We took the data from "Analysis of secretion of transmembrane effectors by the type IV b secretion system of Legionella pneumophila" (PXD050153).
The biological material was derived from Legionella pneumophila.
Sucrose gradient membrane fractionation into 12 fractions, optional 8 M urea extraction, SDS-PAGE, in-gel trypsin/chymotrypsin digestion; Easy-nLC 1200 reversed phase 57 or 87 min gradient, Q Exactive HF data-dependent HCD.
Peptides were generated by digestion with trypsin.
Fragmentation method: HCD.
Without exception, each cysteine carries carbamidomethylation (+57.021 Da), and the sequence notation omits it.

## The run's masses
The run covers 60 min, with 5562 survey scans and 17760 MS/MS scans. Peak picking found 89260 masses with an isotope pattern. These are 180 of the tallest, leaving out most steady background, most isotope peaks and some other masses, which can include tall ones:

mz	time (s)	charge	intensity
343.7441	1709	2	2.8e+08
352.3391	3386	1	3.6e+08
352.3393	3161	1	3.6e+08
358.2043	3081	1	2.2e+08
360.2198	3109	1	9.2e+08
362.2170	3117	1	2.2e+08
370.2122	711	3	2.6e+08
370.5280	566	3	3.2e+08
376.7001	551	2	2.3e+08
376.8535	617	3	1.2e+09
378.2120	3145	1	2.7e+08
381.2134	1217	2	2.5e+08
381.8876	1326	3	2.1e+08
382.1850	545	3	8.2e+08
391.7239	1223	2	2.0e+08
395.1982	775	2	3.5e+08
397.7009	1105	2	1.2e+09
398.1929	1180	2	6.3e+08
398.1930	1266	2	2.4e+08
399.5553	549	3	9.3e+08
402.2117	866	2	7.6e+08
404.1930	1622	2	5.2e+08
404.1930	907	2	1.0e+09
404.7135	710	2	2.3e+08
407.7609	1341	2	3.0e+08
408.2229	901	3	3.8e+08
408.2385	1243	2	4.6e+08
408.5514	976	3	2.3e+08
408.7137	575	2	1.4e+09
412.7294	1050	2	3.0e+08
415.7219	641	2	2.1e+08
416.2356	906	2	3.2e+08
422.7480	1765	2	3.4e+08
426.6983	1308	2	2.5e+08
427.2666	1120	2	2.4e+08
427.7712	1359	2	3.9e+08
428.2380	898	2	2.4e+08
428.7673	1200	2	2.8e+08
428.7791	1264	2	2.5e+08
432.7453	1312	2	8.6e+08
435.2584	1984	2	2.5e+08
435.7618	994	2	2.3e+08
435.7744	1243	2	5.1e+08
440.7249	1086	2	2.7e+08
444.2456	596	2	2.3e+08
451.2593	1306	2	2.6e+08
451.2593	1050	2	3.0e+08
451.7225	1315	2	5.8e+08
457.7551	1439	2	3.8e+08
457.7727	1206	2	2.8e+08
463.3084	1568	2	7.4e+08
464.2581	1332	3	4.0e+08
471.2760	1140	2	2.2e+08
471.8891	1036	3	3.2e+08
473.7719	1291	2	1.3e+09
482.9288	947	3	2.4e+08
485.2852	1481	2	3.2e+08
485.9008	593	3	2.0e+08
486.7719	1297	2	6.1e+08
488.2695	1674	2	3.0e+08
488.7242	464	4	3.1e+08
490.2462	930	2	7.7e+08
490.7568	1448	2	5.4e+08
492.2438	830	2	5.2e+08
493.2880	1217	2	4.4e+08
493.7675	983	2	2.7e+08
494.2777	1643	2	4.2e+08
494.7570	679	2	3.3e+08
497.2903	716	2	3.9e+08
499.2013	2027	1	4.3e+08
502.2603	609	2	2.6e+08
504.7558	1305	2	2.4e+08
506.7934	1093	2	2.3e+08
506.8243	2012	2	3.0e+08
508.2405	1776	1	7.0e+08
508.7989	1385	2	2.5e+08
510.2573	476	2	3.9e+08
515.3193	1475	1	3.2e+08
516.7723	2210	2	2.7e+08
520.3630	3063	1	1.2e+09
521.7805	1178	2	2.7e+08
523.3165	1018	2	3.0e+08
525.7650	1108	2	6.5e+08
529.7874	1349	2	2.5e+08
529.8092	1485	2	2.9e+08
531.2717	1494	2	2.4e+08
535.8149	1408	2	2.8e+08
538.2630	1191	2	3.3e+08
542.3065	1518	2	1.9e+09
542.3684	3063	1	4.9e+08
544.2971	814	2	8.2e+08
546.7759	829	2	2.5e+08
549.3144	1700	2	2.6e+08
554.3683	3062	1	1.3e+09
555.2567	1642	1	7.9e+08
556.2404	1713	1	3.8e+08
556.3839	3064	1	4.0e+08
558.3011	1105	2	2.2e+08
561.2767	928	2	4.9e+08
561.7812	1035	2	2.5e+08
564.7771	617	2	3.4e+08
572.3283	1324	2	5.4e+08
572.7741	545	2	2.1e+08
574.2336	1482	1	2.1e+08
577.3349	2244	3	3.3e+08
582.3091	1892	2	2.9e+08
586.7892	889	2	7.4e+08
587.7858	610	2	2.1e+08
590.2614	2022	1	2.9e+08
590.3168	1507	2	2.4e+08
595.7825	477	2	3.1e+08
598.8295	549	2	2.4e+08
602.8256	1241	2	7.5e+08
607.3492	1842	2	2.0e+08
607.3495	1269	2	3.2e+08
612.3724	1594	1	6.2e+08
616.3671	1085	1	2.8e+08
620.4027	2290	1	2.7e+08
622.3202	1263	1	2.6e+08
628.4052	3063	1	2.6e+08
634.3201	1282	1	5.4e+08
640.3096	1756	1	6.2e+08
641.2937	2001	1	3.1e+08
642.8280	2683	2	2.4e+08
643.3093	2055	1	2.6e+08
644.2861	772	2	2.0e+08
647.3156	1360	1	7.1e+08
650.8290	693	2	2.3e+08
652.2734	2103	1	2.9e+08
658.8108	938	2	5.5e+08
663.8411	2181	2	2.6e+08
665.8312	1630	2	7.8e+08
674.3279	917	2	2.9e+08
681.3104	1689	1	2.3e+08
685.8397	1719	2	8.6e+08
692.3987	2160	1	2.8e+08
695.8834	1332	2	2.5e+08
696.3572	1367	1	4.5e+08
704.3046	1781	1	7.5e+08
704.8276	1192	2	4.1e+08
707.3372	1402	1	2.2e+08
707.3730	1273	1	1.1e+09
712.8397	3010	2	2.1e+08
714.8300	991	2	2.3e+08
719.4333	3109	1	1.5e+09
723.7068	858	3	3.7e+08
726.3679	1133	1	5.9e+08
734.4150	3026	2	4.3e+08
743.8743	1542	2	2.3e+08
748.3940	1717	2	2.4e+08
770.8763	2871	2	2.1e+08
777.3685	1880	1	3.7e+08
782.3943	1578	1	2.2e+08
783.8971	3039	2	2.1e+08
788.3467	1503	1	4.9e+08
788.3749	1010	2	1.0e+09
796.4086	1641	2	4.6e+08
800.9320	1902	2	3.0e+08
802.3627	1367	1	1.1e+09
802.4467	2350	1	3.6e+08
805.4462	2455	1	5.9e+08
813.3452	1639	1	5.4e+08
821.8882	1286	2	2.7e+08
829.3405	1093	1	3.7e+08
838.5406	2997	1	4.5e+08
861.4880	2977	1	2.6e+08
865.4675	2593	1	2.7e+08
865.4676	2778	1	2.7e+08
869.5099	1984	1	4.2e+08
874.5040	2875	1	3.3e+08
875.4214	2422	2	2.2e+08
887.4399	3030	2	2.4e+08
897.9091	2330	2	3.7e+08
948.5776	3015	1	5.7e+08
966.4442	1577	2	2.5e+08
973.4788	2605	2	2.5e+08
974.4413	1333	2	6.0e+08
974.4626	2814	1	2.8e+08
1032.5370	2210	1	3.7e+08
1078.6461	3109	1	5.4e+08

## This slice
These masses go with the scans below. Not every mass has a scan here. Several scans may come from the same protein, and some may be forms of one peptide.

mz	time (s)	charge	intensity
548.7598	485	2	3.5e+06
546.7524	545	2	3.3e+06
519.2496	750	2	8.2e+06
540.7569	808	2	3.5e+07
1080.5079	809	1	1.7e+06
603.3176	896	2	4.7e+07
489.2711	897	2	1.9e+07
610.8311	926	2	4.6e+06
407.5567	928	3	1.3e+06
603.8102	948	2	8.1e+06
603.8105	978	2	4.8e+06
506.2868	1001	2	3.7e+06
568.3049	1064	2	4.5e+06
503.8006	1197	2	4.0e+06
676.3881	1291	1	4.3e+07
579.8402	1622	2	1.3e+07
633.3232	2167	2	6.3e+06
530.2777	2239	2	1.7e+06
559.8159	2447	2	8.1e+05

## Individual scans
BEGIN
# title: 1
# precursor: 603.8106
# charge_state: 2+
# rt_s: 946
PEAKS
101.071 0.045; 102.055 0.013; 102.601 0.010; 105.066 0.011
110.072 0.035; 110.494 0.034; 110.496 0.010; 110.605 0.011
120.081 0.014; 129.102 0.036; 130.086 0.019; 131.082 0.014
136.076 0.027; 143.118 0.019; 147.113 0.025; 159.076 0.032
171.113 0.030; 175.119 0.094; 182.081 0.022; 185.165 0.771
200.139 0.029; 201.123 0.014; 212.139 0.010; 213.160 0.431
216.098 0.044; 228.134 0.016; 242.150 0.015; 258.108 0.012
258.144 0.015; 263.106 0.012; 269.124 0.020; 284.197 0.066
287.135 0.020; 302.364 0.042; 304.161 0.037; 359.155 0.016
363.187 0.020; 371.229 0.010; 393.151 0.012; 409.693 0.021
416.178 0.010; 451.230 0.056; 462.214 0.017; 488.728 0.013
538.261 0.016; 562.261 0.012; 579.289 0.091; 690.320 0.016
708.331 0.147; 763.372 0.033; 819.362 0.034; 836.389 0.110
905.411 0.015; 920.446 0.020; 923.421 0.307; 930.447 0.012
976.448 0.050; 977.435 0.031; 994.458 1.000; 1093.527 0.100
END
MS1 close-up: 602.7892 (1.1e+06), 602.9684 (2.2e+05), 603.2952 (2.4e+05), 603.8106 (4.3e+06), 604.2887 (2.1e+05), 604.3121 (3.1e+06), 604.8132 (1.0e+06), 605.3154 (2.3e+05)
Fragment annotation:
175.119,y1
304.161,y2
451.230,y3
579.289,y4
708.331,y5
836.389,y6
923.421,y7
462.214,y7(2+)
994.458,y8
1093.527,y9
213.160,b2
284.197,b3
371.229,b4
287.135,y2-NH3
562.261,y4-NH3
690.320,y5-H2O
819.362,y6-NH3
409.693,y6-H2O(2+)
905.411,y7-H2O
976.448,y8-H2O
977.435,y8-NH3
488.728,y8-H2O(2+)
538.261,y9-H2O(2+)
185.165,a2
131.082,internal-AS-CO
143.118,internal-VA-CO
159.076,internal-AS
171.113,internal-VA
216.098,internal-SQ
258.108,internal-QQ[+0.9840]
258.144,internal-VAS
416.178,internal-ASQQ[+0.9840]
101.071,Q immonium
102.055,E immonium
120.081,F immonium
Possible sequences:
  IVASQQ[+0.9840]QFER: 0.98
Source protein: OmpH family outer membrane protein (skp, A0A128SPV2)

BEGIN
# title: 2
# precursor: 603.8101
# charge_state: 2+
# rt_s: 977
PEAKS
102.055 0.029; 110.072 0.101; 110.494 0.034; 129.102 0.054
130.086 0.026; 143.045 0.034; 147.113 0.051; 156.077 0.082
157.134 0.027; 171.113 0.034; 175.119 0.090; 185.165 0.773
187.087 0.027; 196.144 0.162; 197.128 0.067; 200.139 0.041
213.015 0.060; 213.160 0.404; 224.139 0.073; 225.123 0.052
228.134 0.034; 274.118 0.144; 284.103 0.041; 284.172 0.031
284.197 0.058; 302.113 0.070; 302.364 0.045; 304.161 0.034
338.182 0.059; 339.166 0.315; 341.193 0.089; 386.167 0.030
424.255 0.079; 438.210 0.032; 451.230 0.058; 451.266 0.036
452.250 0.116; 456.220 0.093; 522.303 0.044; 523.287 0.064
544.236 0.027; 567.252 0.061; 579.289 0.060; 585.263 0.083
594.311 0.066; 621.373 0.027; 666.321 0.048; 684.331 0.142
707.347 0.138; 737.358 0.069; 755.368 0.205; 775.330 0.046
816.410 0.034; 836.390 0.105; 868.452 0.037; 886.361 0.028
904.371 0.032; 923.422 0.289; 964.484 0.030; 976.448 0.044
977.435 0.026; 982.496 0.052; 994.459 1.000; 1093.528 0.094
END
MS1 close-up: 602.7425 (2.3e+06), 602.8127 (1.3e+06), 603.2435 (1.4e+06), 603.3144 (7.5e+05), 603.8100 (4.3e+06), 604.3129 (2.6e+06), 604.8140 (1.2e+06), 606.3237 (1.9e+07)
Same precursor as scan 1. A modification may sit on another residue here, which would move the fragments between the two sites. Shared peaks include scan 1's y1, y2, y3, y4, y6, y7, y8 and y9.
Fragment annotation:
175.119,y1
304.161,y2
451.230,y3
579.289,y4
707.347,y5
836.390,y6
923.422,y7
994.459,y8
1093.528,y9
213.160,b2
284.197,b3
976.448,y8-H2O
977.435,y8-NH3
185.165,a2
171.113,internal-VA
386.167,internal-Q[+0.9840]QQ
102.055,E immonium
Possible sequences:
  IVASQ[+0.9840]QQFER: 0.98
Source protein: OmpH family outer membrane protein (skp, A0A128SPV2)

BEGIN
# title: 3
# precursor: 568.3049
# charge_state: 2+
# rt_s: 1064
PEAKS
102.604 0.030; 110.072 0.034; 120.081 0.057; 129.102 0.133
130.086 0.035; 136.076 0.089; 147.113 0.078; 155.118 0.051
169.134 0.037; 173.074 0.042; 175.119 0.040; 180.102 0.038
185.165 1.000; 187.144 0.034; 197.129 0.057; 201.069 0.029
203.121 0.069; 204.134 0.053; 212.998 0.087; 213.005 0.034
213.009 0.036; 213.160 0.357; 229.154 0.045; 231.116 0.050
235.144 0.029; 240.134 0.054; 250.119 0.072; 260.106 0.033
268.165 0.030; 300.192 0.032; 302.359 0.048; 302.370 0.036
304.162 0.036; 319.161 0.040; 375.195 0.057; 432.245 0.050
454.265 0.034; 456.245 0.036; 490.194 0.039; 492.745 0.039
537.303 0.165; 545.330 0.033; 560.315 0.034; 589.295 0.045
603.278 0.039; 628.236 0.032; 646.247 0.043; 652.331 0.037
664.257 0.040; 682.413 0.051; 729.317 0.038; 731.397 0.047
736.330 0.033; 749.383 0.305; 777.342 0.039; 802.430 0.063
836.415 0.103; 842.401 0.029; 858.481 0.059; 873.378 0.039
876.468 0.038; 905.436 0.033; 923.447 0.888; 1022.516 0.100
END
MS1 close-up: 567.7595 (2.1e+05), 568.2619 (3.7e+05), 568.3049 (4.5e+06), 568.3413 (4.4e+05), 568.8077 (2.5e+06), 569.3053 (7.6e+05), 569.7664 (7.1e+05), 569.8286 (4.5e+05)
Fragment annotation:
147.113,y1
537.303,y5
652.331,y6
749.383,y7
375.195,y7(2+)
836.415,y8
923.447,y9
1022.516,y10
213.160,b2
300.192,b3
129.102,y1-H2O
130.086,y1-NH3
905.436,y9-H2O
185.165,a2
490.194,internal-PDGGY
603.278,internal-PDGGYI
136.076,Y immonium
Possible sequences:
  IVSSPDGGYIK: 0.99
Source protein: HlyD family efflux transporter periplasmic adaptor subunit (JBK99_12960, A0AAN5Q3K6)

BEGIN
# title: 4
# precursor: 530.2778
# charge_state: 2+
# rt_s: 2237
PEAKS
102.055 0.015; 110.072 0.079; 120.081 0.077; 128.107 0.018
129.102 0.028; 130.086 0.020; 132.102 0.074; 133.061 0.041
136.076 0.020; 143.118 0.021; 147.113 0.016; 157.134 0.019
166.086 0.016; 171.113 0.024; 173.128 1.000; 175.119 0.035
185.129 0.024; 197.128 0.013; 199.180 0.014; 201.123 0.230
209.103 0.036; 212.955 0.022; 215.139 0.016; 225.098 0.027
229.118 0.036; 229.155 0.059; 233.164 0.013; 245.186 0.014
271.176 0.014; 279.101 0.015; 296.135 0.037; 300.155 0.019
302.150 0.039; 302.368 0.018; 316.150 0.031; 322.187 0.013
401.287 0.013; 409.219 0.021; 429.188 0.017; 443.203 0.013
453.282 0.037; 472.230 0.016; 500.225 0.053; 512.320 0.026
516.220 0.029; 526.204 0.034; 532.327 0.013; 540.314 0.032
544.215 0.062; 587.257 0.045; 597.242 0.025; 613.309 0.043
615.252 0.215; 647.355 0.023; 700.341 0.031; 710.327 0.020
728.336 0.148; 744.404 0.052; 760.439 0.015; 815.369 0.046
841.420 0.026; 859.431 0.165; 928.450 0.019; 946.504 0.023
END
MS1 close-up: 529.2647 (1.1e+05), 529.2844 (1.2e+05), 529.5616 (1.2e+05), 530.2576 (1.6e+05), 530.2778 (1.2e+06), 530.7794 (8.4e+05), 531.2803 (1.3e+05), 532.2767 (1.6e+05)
Fragment annotation:
132.102,y1
245.186,y2
453.282,y4
540.314,y5
744.404,y7
859.431,y8
201.123,b2
316.150,b3
815.369,b8
928.450,b9
841.420,y8-H2O
173.128,a2
157.134,internal-AL-CO
185.129,internal-AL
209.103,internal-HA
225.098,internal-SH
229.118,internal-LD
296.135,internal-SHA
322.187,internal-HAL
409.219,internal-SHAL
429.188,internal-GFSH
443.203,internal-FSHA
110.072,H immonium
120.081,F immonium
Possible sequences:
  SLDGFSHALL: 0.99
Source protein: UPF0761 membrane protein lpg0643 (lpg0643, Q5ZXT8)

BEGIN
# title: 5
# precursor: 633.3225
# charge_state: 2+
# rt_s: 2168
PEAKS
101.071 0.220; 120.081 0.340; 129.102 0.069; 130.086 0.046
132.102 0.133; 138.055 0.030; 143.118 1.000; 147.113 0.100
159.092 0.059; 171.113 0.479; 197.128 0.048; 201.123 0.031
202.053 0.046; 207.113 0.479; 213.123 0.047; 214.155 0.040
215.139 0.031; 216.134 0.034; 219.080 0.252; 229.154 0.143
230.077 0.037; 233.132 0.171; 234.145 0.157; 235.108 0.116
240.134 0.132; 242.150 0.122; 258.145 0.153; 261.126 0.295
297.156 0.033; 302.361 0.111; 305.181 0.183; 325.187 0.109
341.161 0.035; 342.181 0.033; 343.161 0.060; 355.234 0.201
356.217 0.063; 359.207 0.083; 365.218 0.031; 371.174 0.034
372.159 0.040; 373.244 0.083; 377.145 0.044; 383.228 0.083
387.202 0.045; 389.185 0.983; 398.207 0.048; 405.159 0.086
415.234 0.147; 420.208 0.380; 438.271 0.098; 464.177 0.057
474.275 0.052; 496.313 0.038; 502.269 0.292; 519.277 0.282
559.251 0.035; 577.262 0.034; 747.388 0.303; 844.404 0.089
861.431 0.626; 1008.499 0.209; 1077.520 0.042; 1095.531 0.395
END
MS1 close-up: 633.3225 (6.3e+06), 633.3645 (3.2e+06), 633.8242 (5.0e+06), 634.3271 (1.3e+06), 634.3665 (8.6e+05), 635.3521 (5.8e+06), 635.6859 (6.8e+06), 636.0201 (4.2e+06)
Fragment annotation:
147.113,y1
234.145,y2
305.181,y3
420.208,y4
519.277,y5
747.388,y7
861.431,y8
1008.499,y9
1095.531,y10
171.113,b2
258.145,b3
129.102,y1-H2O
130.086,y1-NH3
216.134,y2-H2O
844.404,y8-NH3
1077.520,y10-H2O
240.134,b3-H2O
387.202,b4-H2O
143.118,a2
201.123,internal-LS
207.113,internal-SF-CO
230.077,internal-ND
235.108,internal-SF
343.161,internal-NDL
377.145,internal-FND
464.177,internal-SFND
120.081,F immonium
Possible sequences:
  GLSFNDLVDASK: 0.99
Source protein: UPF0761 membrane protein lpg0643 (lpg0643, Q5ZXT8)

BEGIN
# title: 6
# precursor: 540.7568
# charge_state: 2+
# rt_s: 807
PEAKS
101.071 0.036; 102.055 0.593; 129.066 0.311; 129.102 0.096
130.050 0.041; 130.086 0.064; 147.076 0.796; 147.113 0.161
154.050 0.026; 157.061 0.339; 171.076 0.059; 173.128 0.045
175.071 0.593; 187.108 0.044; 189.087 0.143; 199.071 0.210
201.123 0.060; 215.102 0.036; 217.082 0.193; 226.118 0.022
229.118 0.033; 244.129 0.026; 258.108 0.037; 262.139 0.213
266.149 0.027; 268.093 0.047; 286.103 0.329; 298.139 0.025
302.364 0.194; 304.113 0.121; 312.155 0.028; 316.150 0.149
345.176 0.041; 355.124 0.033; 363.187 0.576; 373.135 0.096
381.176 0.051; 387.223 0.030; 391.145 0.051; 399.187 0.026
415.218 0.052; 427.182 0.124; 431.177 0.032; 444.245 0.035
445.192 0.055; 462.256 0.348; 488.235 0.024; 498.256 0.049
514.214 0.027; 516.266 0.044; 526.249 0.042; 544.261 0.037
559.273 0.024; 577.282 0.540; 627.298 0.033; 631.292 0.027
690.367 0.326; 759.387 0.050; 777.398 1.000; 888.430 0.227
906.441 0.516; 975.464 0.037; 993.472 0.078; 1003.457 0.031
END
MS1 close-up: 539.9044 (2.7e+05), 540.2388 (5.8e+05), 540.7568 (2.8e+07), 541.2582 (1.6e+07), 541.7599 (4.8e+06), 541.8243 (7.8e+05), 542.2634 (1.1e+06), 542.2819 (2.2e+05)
Fragment annotation:
147.113,y1
262.139,y2
363.187,y3
462.256,y4
577.282,y5
690.367,y6
777.398,y7
906.441,y8
993.472,y9
175.071,b2
304.113,b3
391.145,b4
129.102,y1-H2O
130.086,y1-NH3
244.129,y2-H2O
345.176,y3-H2O
444.245,y4-H2O
559.273,y5-H2O
759.387,y7-H2O
888.430,y8-H2O
975.464,y9-H2O
488.235,y9-H2O(2+)
157.061,b2-H2O
286.103,b3-H2O
373.135,b4-H2O
147.076,a2
173.128,internal-SL-CO
187.108,internal-DV-CO
189.087,internal-SE-CO
199.071,internal-SE-H2O
201.123,internal-SL
215.102,internal-DV
217.082,internal-SE
229.118,internal-LD
298.139,internal-SLD-H2O
316.150,internal-SLD
415.218,internal-SLDV
431.177,internal-DVTD
445.192,internal-ESLD
102.055,E immonium
Possible sequences:
  SSESLDVTDK: 0.99
Source protein: OmpH family outer membrane protein (skp, A0A128SPV2)

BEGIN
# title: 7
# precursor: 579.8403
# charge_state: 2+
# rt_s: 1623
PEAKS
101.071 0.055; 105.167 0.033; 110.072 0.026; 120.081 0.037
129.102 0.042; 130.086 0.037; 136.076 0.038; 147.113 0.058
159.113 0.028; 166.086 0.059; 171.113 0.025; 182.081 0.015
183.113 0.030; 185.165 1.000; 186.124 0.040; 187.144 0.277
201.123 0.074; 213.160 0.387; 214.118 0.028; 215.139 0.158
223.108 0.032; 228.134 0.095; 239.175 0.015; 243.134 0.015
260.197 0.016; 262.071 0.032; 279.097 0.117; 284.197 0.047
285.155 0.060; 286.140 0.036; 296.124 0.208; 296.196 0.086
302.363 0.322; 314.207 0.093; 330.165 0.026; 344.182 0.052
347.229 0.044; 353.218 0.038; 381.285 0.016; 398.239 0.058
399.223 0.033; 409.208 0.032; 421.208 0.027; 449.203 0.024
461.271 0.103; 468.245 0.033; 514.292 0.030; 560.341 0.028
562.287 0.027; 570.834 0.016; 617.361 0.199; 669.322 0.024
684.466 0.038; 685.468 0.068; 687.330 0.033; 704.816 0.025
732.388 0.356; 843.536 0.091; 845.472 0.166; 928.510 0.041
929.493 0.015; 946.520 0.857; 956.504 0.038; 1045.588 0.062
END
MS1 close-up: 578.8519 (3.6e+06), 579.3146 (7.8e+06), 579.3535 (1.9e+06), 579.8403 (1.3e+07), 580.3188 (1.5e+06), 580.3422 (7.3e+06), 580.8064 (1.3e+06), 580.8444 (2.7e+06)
Fragment annotation:
147.113,y1
260.197,y2
347.229,y3
461.271,y4
560.341,y5
617.361,y6
732.388,y7
845.472,y8
946.520,y9
1045.588,y10
213.160,b2
314.207,b3
129.102,y1-H2O
130.086,y1-NH3
928.510,y9-H2O
929.493,y9-NH3
514.292,y10-H2O(2+)
296.196,b3-H2O
185.165,a2
570.834,parent-H2O(2+)
183.113,internal-VT-H2O
186.124,internal-VN-CO
187.144,internal-TL-CO
201.123,internal-VT
214.118,internal-VN
215.139,internal-TL
286.140,internal-LDG
330.165,internal-TLD
Possible sequences:
  IVTLDGVNSIK: 0.99
Source protein: HlyD family efflux transporter periplasmic adaptor subunit (JBK99_12960, A0AAN5Q3K6)

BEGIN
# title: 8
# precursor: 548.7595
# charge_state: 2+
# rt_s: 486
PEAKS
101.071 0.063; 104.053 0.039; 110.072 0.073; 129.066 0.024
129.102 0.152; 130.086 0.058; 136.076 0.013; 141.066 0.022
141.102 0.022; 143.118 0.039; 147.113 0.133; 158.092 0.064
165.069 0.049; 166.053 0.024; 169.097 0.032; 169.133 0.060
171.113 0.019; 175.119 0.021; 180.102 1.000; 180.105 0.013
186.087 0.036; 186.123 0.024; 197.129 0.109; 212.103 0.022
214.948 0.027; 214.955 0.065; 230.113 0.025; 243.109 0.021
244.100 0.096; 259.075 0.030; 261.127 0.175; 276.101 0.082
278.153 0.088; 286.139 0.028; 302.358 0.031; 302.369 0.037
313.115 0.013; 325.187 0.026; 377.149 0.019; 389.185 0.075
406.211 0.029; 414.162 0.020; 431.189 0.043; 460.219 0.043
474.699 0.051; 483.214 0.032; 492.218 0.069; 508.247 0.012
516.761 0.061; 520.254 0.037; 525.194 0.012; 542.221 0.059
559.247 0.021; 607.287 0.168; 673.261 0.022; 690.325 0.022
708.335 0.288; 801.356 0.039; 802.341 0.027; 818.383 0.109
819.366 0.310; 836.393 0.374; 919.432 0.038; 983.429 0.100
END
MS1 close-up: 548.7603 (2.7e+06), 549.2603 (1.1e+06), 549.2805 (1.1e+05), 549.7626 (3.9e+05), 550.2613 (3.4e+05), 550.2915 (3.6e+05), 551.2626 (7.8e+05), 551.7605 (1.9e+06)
Fragment annotation:
147.113,y1
278.153,y2
406.211,y3
520.254,y4
607.287,y5
708.335,y6
836.393,y7
983.429,y8
492.218,y8(2+)
261.127,b2
389.185,b3
819.366,b7
129.102,y1-H2O
130.086,y1-NH3
690.325,y6-H2O
818.383,y7-H2O
919.432,y8-CH4SO
460.219,y8-CH4SO(2+)
483.214,y8-H2O(2+)
197.129,b2-CH4SO
325.187,b3-CH4SO
801.356,b7-H2O
802.341,b7-NH3
516.761,parent-CH4SO(2+)
212.103,internal-QT-H2O
230.113,internal-QT
243.109,internal-NQ
276.101,internal-M[+15.9949]Q
377.149,internal-M[+15.9949]QT
431.189,internal-QTSN
101.071,Q immonium
104.053,M immonium
Possible sequences:
  IM[+15.9949]QTSNQMK: 0.99
Source protein: OmpH family outer membrane protein (skp, A0A128SPV2)

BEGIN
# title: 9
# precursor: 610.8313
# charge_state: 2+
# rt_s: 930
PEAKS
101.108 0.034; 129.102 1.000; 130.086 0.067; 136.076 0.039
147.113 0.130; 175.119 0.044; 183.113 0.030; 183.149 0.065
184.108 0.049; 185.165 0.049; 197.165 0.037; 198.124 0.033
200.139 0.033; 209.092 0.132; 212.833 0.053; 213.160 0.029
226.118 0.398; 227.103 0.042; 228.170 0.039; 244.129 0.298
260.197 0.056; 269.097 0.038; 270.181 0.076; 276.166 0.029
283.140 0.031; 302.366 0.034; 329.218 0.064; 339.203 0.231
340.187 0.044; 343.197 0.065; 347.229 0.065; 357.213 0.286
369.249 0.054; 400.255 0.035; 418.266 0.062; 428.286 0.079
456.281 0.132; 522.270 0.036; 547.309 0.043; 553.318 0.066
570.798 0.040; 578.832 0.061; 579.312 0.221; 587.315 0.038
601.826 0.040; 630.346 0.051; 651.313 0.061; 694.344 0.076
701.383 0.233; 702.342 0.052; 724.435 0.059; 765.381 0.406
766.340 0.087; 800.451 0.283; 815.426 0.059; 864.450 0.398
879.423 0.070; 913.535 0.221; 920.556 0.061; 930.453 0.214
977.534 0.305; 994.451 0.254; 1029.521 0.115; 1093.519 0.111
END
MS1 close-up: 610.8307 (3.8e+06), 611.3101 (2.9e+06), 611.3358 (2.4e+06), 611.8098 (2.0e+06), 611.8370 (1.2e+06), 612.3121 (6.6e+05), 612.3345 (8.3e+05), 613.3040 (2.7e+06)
Fragment annotation:
147.113,y1
260.197,y2
347.229,y3
418.266,y4
547.309,y5
694.344,y6
765.381,y7
864.450,y8
977.534,y9
553.318,y10(2+)
244.129,b2
357.213,b3
456.281,b4
129.102,y1-H2O
130.086,y1-NH3
400.255,y4-H2O
630.346,y6-CH4SO
701.383,y7-CH4SO
800.451,y8-CH4SO
913.535,y9-CH4SO
226.118,b2-H2O
227.103,b2-NH3
339.203,b3-H2O
340.187,b3-NH3
329.218,a3
428.286,a4
578.832,parent-CH4SO(2+)
601.826,parent-H2O(2+)
185.165,internal-LV-CO
213.160,internal-LV
101.108,K immonium
Possible sequences:
  DKLVAM[+15.9949]EASLK: 0.99
Source protein: OmpH family outer membrane protein (skp, A0A128SPV2)

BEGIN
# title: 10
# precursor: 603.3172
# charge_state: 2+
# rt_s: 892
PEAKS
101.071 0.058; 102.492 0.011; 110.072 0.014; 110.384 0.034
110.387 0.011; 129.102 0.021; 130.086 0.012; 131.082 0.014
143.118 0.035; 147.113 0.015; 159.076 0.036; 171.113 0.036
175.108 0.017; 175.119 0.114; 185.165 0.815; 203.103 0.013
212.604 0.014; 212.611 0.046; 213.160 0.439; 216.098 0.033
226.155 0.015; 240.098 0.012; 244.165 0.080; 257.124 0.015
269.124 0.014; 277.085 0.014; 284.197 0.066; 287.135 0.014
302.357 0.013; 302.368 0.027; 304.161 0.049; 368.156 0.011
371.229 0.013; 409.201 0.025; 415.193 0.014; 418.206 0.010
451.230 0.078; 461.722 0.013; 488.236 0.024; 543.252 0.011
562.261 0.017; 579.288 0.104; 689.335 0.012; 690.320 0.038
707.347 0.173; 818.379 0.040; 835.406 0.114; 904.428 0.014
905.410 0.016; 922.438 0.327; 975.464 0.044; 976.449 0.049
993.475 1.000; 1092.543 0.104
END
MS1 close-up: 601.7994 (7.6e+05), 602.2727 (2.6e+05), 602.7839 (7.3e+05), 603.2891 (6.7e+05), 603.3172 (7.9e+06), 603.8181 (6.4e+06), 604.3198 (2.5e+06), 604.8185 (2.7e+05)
Relative to scan 2, this peptide measures about 0.99 Da lighter. Shared peaks include scan 2's b2, b3, y1, y2, y3, y4 and y5. Moved by the same mass: scan 2's y6 to 835.406, y7 to 922.438, y8 to 993.475, y9 to 1092.543.
Fragment annotation:
175.119,y1
304.161,y2
451.230,y3
579.288,y4
707.347,y5
835.406,y6
418.206,y6(2+)
922.438,y7
461.722,y7(2+)
993.475,y8
1092.543,y9
213.160,b2
284.197,b3
371.229,b4
287.135,y2-NH3
562.261,y4-NH3
689.335,y5-H2O
690.320,y5-NH3
818.379,y6-NH3
409.201,y6-H2O(2+)
904.428,y7-H2O
905.410,y7-NH3
975.464,y8-H2O
976.449,y8-NH3
488.236,y8-H2O(2+)
185.165,a2
131.082,internal-AS-CO
143.118,internal-VA-CO
159.076,internal-AS
171.113,internal-VA
216.098,internal-SQ
257.124,internal-QQ
415.193,internal-ASQQ
101.071,Q immonium
Possible sequences:
  IVASQQQFER: 0.99
Source protein: OmpH family outer membrane protein (skp, A0A128SPV2)

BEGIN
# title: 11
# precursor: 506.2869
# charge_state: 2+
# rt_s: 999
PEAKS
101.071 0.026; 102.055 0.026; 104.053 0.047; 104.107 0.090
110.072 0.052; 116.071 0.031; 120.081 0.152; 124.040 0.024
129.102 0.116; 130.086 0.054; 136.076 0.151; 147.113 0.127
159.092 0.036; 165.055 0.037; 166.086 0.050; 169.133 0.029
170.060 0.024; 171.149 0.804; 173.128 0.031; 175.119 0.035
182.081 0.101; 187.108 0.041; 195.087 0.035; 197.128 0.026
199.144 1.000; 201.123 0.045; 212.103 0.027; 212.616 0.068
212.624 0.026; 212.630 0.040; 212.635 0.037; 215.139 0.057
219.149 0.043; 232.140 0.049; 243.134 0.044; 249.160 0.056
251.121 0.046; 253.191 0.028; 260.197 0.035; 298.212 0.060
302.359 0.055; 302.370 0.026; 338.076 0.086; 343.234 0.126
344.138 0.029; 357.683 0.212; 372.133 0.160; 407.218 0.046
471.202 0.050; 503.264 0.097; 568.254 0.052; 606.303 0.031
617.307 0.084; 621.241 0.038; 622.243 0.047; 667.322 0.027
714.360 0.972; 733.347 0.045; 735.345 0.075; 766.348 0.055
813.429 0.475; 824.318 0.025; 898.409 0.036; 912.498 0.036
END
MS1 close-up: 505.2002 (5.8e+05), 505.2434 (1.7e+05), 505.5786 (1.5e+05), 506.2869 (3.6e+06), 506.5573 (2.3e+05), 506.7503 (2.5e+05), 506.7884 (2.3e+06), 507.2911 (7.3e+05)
Fragment annotation:
147.113,y1
343.234,y3
503.264,y4
617.307,y5
714.360,y6
357.683,y6(2+)
813.429,y7
407.218,y7(2+)
912.498,y8
199.144,b2
298.212,b3
129.102,y1-H2O
130.086,y1-NH3
171.149,a2
169.133,internal-VP-CO
197.128,internal-VP
212.103,internal-PN
372.133,internal-PNC
471.202,internal-VPNC
568.254,internal-PNCPV
Possible sequences:
  VVVPNCPVK: 0.99
Source protein: UPF0761 membrane protein lpg0643 (lpg0643, Q5ZXT8)

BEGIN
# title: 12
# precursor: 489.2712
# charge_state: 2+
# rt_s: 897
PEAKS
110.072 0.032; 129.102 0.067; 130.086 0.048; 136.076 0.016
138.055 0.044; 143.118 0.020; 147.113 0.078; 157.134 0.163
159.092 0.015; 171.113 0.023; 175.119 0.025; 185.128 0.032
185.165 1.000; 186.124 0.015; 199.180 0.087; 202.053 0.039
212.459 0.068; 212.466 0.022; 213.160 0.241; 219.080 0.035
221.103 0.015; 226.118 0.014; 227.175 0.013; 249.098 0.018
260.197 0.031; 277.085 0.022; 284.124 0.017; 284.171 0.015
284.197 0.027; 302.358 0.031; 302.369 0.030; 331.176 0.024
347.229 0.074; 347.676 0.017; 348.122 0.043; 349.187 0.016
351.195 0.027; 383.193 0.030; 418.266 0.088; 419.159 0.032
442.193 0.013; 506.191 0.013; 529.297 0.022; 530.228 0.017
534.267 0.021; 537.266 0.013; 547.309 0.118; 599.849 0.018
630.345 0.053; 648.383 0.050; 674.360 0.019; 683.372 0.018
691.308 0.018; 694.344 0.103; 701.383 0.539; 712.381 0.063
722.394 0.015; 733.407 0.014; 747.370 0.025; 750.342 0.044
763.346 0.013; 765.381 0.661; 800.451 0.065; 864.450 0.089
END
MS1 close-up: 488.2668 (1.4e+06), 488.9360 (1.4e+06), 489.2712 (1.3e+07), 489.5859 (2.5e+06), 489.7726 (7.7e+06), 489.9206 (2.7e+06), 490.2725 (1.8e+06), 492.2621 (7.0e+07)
Against scan 9, this peptide measures about 243.12 Da lighter. Shared peaks include that scan's y1, y2, y3, y4, y5, y6, y7 and y8. Shifted by that mass: that scan's b4 to 213.160 (b2 here).
Fragment annotation:
147.113,y1
260.197,y2
347.229,y3
418.266,y4
547.309,y5
694.344,y6
347.676,y6(2+)
765.381,y7
383.193,y7(2+)
864.450,y8
213.160,b2
284.197,b3
129.102,y1-H2O
130.086,y1-NH3
529.297,y5-H2O
630.345,y6-CH4SO
701.383,y7-CH4SO
747.370,y7-H2O
351.195,y7-CH4SO(2+)
800.451,y8-CH4SO
185.165,a2
143.118,internal-VA-CO
171.113,internal-VA
219.080,internal-AM[+15.9949]
277.085,internal-M[+15.9949]E
348.122,internal-AM[+15.9949]E
419.159,internal-AM[+15.9949]EA
Possible sequences:
  LVAM[+15.9949]EASLK: 0.99
Source protein: OmpH family outer membrane protein (skp, A0A128SPV2)

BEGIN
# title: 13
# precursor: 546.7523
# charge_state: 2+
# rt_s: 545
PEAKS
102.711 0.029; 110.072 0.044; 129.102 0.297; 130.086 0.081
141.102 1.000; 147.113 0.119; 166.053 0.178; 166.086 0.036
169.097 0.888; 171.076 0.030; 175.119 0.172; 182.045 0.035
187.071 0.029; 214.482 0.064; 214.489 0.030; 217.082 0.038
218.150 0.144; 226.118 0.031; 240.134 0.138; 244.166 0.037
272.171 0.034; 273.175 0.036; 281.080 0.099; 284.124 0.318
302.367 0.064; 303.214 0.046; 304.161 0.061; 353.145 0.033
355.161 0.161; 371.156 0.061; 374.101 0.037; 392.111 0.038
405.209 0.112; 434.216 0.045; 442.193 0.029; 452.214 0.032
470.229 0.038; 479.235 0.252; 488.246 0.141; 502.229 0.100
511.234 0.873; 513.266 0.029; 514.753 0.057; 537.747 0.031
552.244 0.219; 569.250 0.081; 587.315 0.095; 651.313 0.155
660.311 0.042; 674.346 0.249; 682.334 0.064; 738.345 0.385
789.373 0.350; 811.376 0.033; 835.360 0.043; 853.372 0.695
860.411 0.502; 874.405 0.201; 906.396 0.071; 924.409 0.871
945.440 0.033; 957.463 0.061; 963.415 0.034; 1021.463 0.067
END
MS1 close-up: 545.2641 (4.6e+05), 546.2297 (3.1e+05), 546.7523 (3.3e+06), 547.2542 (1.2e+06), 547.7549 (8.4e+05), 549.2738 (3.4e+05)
Fragment annotation:
175.119,y1
304.161,y2
405.209,y3
552.244,y4
651.313,y5
738.345,y6
853.372,y7
924.409,y8
1021.463,y9
511.234,y9(2+)
169.097,b2
240.134,b3
355.161,b4
442.193,b5
488.246,y4-CH4SO
587.315,y5-CH4SO
674.346,y6-CH4SO
789.373,y7-CH4SO
835.360,y7-H2O
860.411,y8-CH4SO
906.396,y8-H2O
957.463,y9-CH4SO
479.235,y9-CH4SO(2+)
502.229,y9-H2O(2+)
141.102,a2
514.753,parent-CH4SO(2+)
537.747,parent-H2O(2+)
187.071,internal-AD
284.124,internal-PAD
371.156,internal-PADS
Possible sequences:
  APADSVM[+15.9949]TER: 0.99
Source protein: HlyD family efflux transporter periplasmic adaptor subunit (JBK99_12960, A0AAN5Q3K6)

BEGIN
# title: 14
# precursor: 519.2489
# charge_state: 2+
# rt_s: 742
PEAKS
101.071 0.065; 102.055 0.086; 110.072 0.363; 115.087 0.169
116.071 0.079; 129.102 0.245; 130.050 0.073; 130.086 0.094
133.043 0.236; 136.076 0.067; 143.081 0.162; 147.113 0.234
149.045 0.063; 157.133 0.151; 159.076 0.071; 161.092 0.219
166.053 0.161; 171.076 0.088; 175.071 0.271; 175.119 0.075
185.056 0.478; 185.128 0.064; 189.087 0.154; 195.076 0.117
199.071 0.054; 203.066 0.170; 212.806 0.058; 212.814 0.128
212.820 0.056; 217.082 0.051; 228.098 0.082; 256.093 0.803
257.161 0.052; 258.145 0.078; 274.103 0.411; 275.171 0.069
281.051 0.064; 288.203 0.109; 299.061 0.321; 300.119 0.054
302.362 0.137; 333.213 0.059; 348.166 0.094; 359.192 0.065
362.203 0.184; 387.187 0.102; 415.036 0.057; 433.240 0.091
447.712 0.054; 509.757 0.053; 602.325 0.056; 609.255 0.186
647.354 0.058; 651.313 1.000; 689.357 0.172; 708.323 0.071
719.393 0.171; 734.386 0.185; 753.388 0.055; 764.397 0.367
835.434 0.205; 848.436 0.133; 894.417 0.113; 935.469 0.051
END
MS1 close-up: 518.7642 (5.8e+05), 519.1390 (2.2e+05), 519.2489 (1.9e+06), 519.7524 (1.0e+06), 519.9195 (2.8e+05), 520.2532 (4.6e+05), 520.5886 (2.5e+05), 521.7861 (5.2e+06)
Fragment annotation:
147.113,y1
275.171,y2
362.203,y3
433.240,y4
651.313,y6
764.397,y7
835.434,y8
203.066,b2
274.103,b3
387.187,b4
129.102,y1-H2O
130.086,y1-NH3
257.161,y2-H2O
258.145,y2-NH3
185.056,b2-H2O
256.093,b3-H2O
175.071,a2
359.192,a4
157.133,internal-AI-CO
159.076,internal-SA
185.128,internal-AI
101.071,Q immonium
Possible sequences:
  DSAIMSASQK: 0.99
Source protein: OmpH family outer membrane protein (skp, A0A128SPV2)

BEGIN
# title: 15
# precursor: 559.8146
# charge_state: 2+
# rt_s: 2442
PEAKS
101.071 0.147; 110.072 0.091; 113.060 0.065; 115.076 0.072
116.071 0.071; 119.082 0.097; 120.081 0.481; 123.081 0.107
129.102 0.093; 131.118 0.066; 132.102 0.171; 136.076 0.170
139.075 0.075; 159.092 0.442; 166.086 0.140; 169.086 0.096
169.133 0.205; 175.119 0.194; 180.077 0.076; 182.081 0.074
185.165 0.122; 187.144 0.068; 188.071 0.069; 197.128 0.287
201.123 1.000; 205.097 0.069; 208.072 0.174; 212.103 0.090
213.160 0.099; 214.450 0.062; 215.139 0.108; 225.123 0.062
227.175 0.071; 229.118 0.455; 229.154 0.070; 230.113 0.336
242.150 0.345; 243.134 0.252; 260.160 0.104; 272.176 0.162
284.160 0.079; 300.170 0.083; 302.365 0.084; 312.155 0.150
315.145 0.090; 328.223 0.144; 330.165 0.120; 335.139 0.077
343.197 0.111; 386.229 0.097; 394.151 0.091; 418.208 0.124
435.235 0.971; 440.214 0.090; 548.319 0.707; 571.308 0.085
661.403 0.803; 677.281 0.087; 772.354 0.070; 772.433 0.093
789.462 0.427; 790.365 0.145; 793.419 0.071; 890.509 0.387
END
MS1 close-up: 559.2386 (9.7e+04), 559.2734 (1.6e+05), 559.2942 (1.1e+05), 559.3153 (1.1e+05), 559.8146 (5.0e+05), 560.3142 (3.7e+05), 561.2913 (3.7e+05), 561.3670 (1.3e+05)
Fragment annotation:
175.119,y1
435.235,y3
548.319,y4
661.403,y5
789.462,y6
890.509,y7
229.118,b2
330.165,b3
571.308,b5
418.208,y3-NH3
772.433,y6-NH3
312.155,b3-H2O
440.214,b4-H2O
201.123,a2
187.144,internal-LT-CO
197.128,internal-LT-H2O
212.103,internal-TQ-H2O
215.139,internal-LT
227.175,internal-LL
230.113,internal-TQ
242.150,internal-QL
343.197,internal-LTQ
101.071,Q immonium
136.076,Y immonium
Possible sequences:
  DLTQLLPYR: 0.99
Source protein: UPF0761 membrane protein lpg0643 (lpg0643, Q5ZXT8)

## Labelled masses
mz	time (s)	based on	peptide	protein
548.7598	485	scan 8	IM[+15.9949]QTSNQMK	skp
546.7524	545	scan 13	APADSVM[+15.9949]TER	HlyD family efflux transporter periplasmic adaptor subunit (A0AAN5Q3K6)
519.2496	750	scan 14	DSAIMSASQK	skp
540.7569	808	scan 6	SSESLDVTDK	skp
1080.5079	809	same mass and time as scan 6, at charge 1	SSESLDVTDK	skp
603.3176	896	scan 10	IVASQQQFER	skp
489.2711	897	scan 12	LVAM[+15.9949]EASLK	skp
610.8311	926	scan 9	DKLVAM[+15.9949]EASLK	skp
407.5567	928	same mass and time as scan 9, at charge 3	DKLVAM[+15.9949]EASLK	skp
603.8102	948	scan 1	IVASQQ[+0.9840]QFER	skp
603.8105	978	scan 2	IVASQ[+0.9840]QQFER	skp
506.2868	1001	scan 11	VVVPNCPVK	lpg0643
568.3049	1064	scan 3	IVSSPDGGYIK	HlyD family efflux transporter periplasmic adaptor subunit (A0AAN5Q3K6)
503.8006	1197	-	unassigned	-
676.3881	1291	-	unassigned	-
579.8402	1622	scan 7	IVTLDGVNSIK	HlyD family efflux transporter periplasmic adaptor subunit (A0AAN5Q3K6)
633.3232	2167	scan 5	GLSFNDLVDASK	lpg0643
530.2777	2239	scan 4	SLDGFSHALL	lpg0643
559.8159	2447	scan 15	DLTQLLPYR	lpg0643

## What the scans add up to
- Scans 1, 2, 6, 8, 9, 10, 12 and 14: 6 peptides of OmpH family outer membrane protein (skp, A0A128SPV2). These scans cover residues 35-43, 58-68, 77-86, 93-102 and 151-160 of its 166 residues.
- Scans 3, 7 and 13: 3 peptides of HlyD family efflux transporter periplasmic adaptor subunit (JBK99_12960, A0AAN5Q3K6). These scans cover residues 38-48 and 64-84 of its 190 residues.
- Scans 4, 5, 11 and 15: 4 peptides of UPF0761 membrane protein lpg0643 (lpg0643, Q5ZXT8). These scans cover residues 195-203, 280-289, 303-314 and 355-363 of its 412 residues.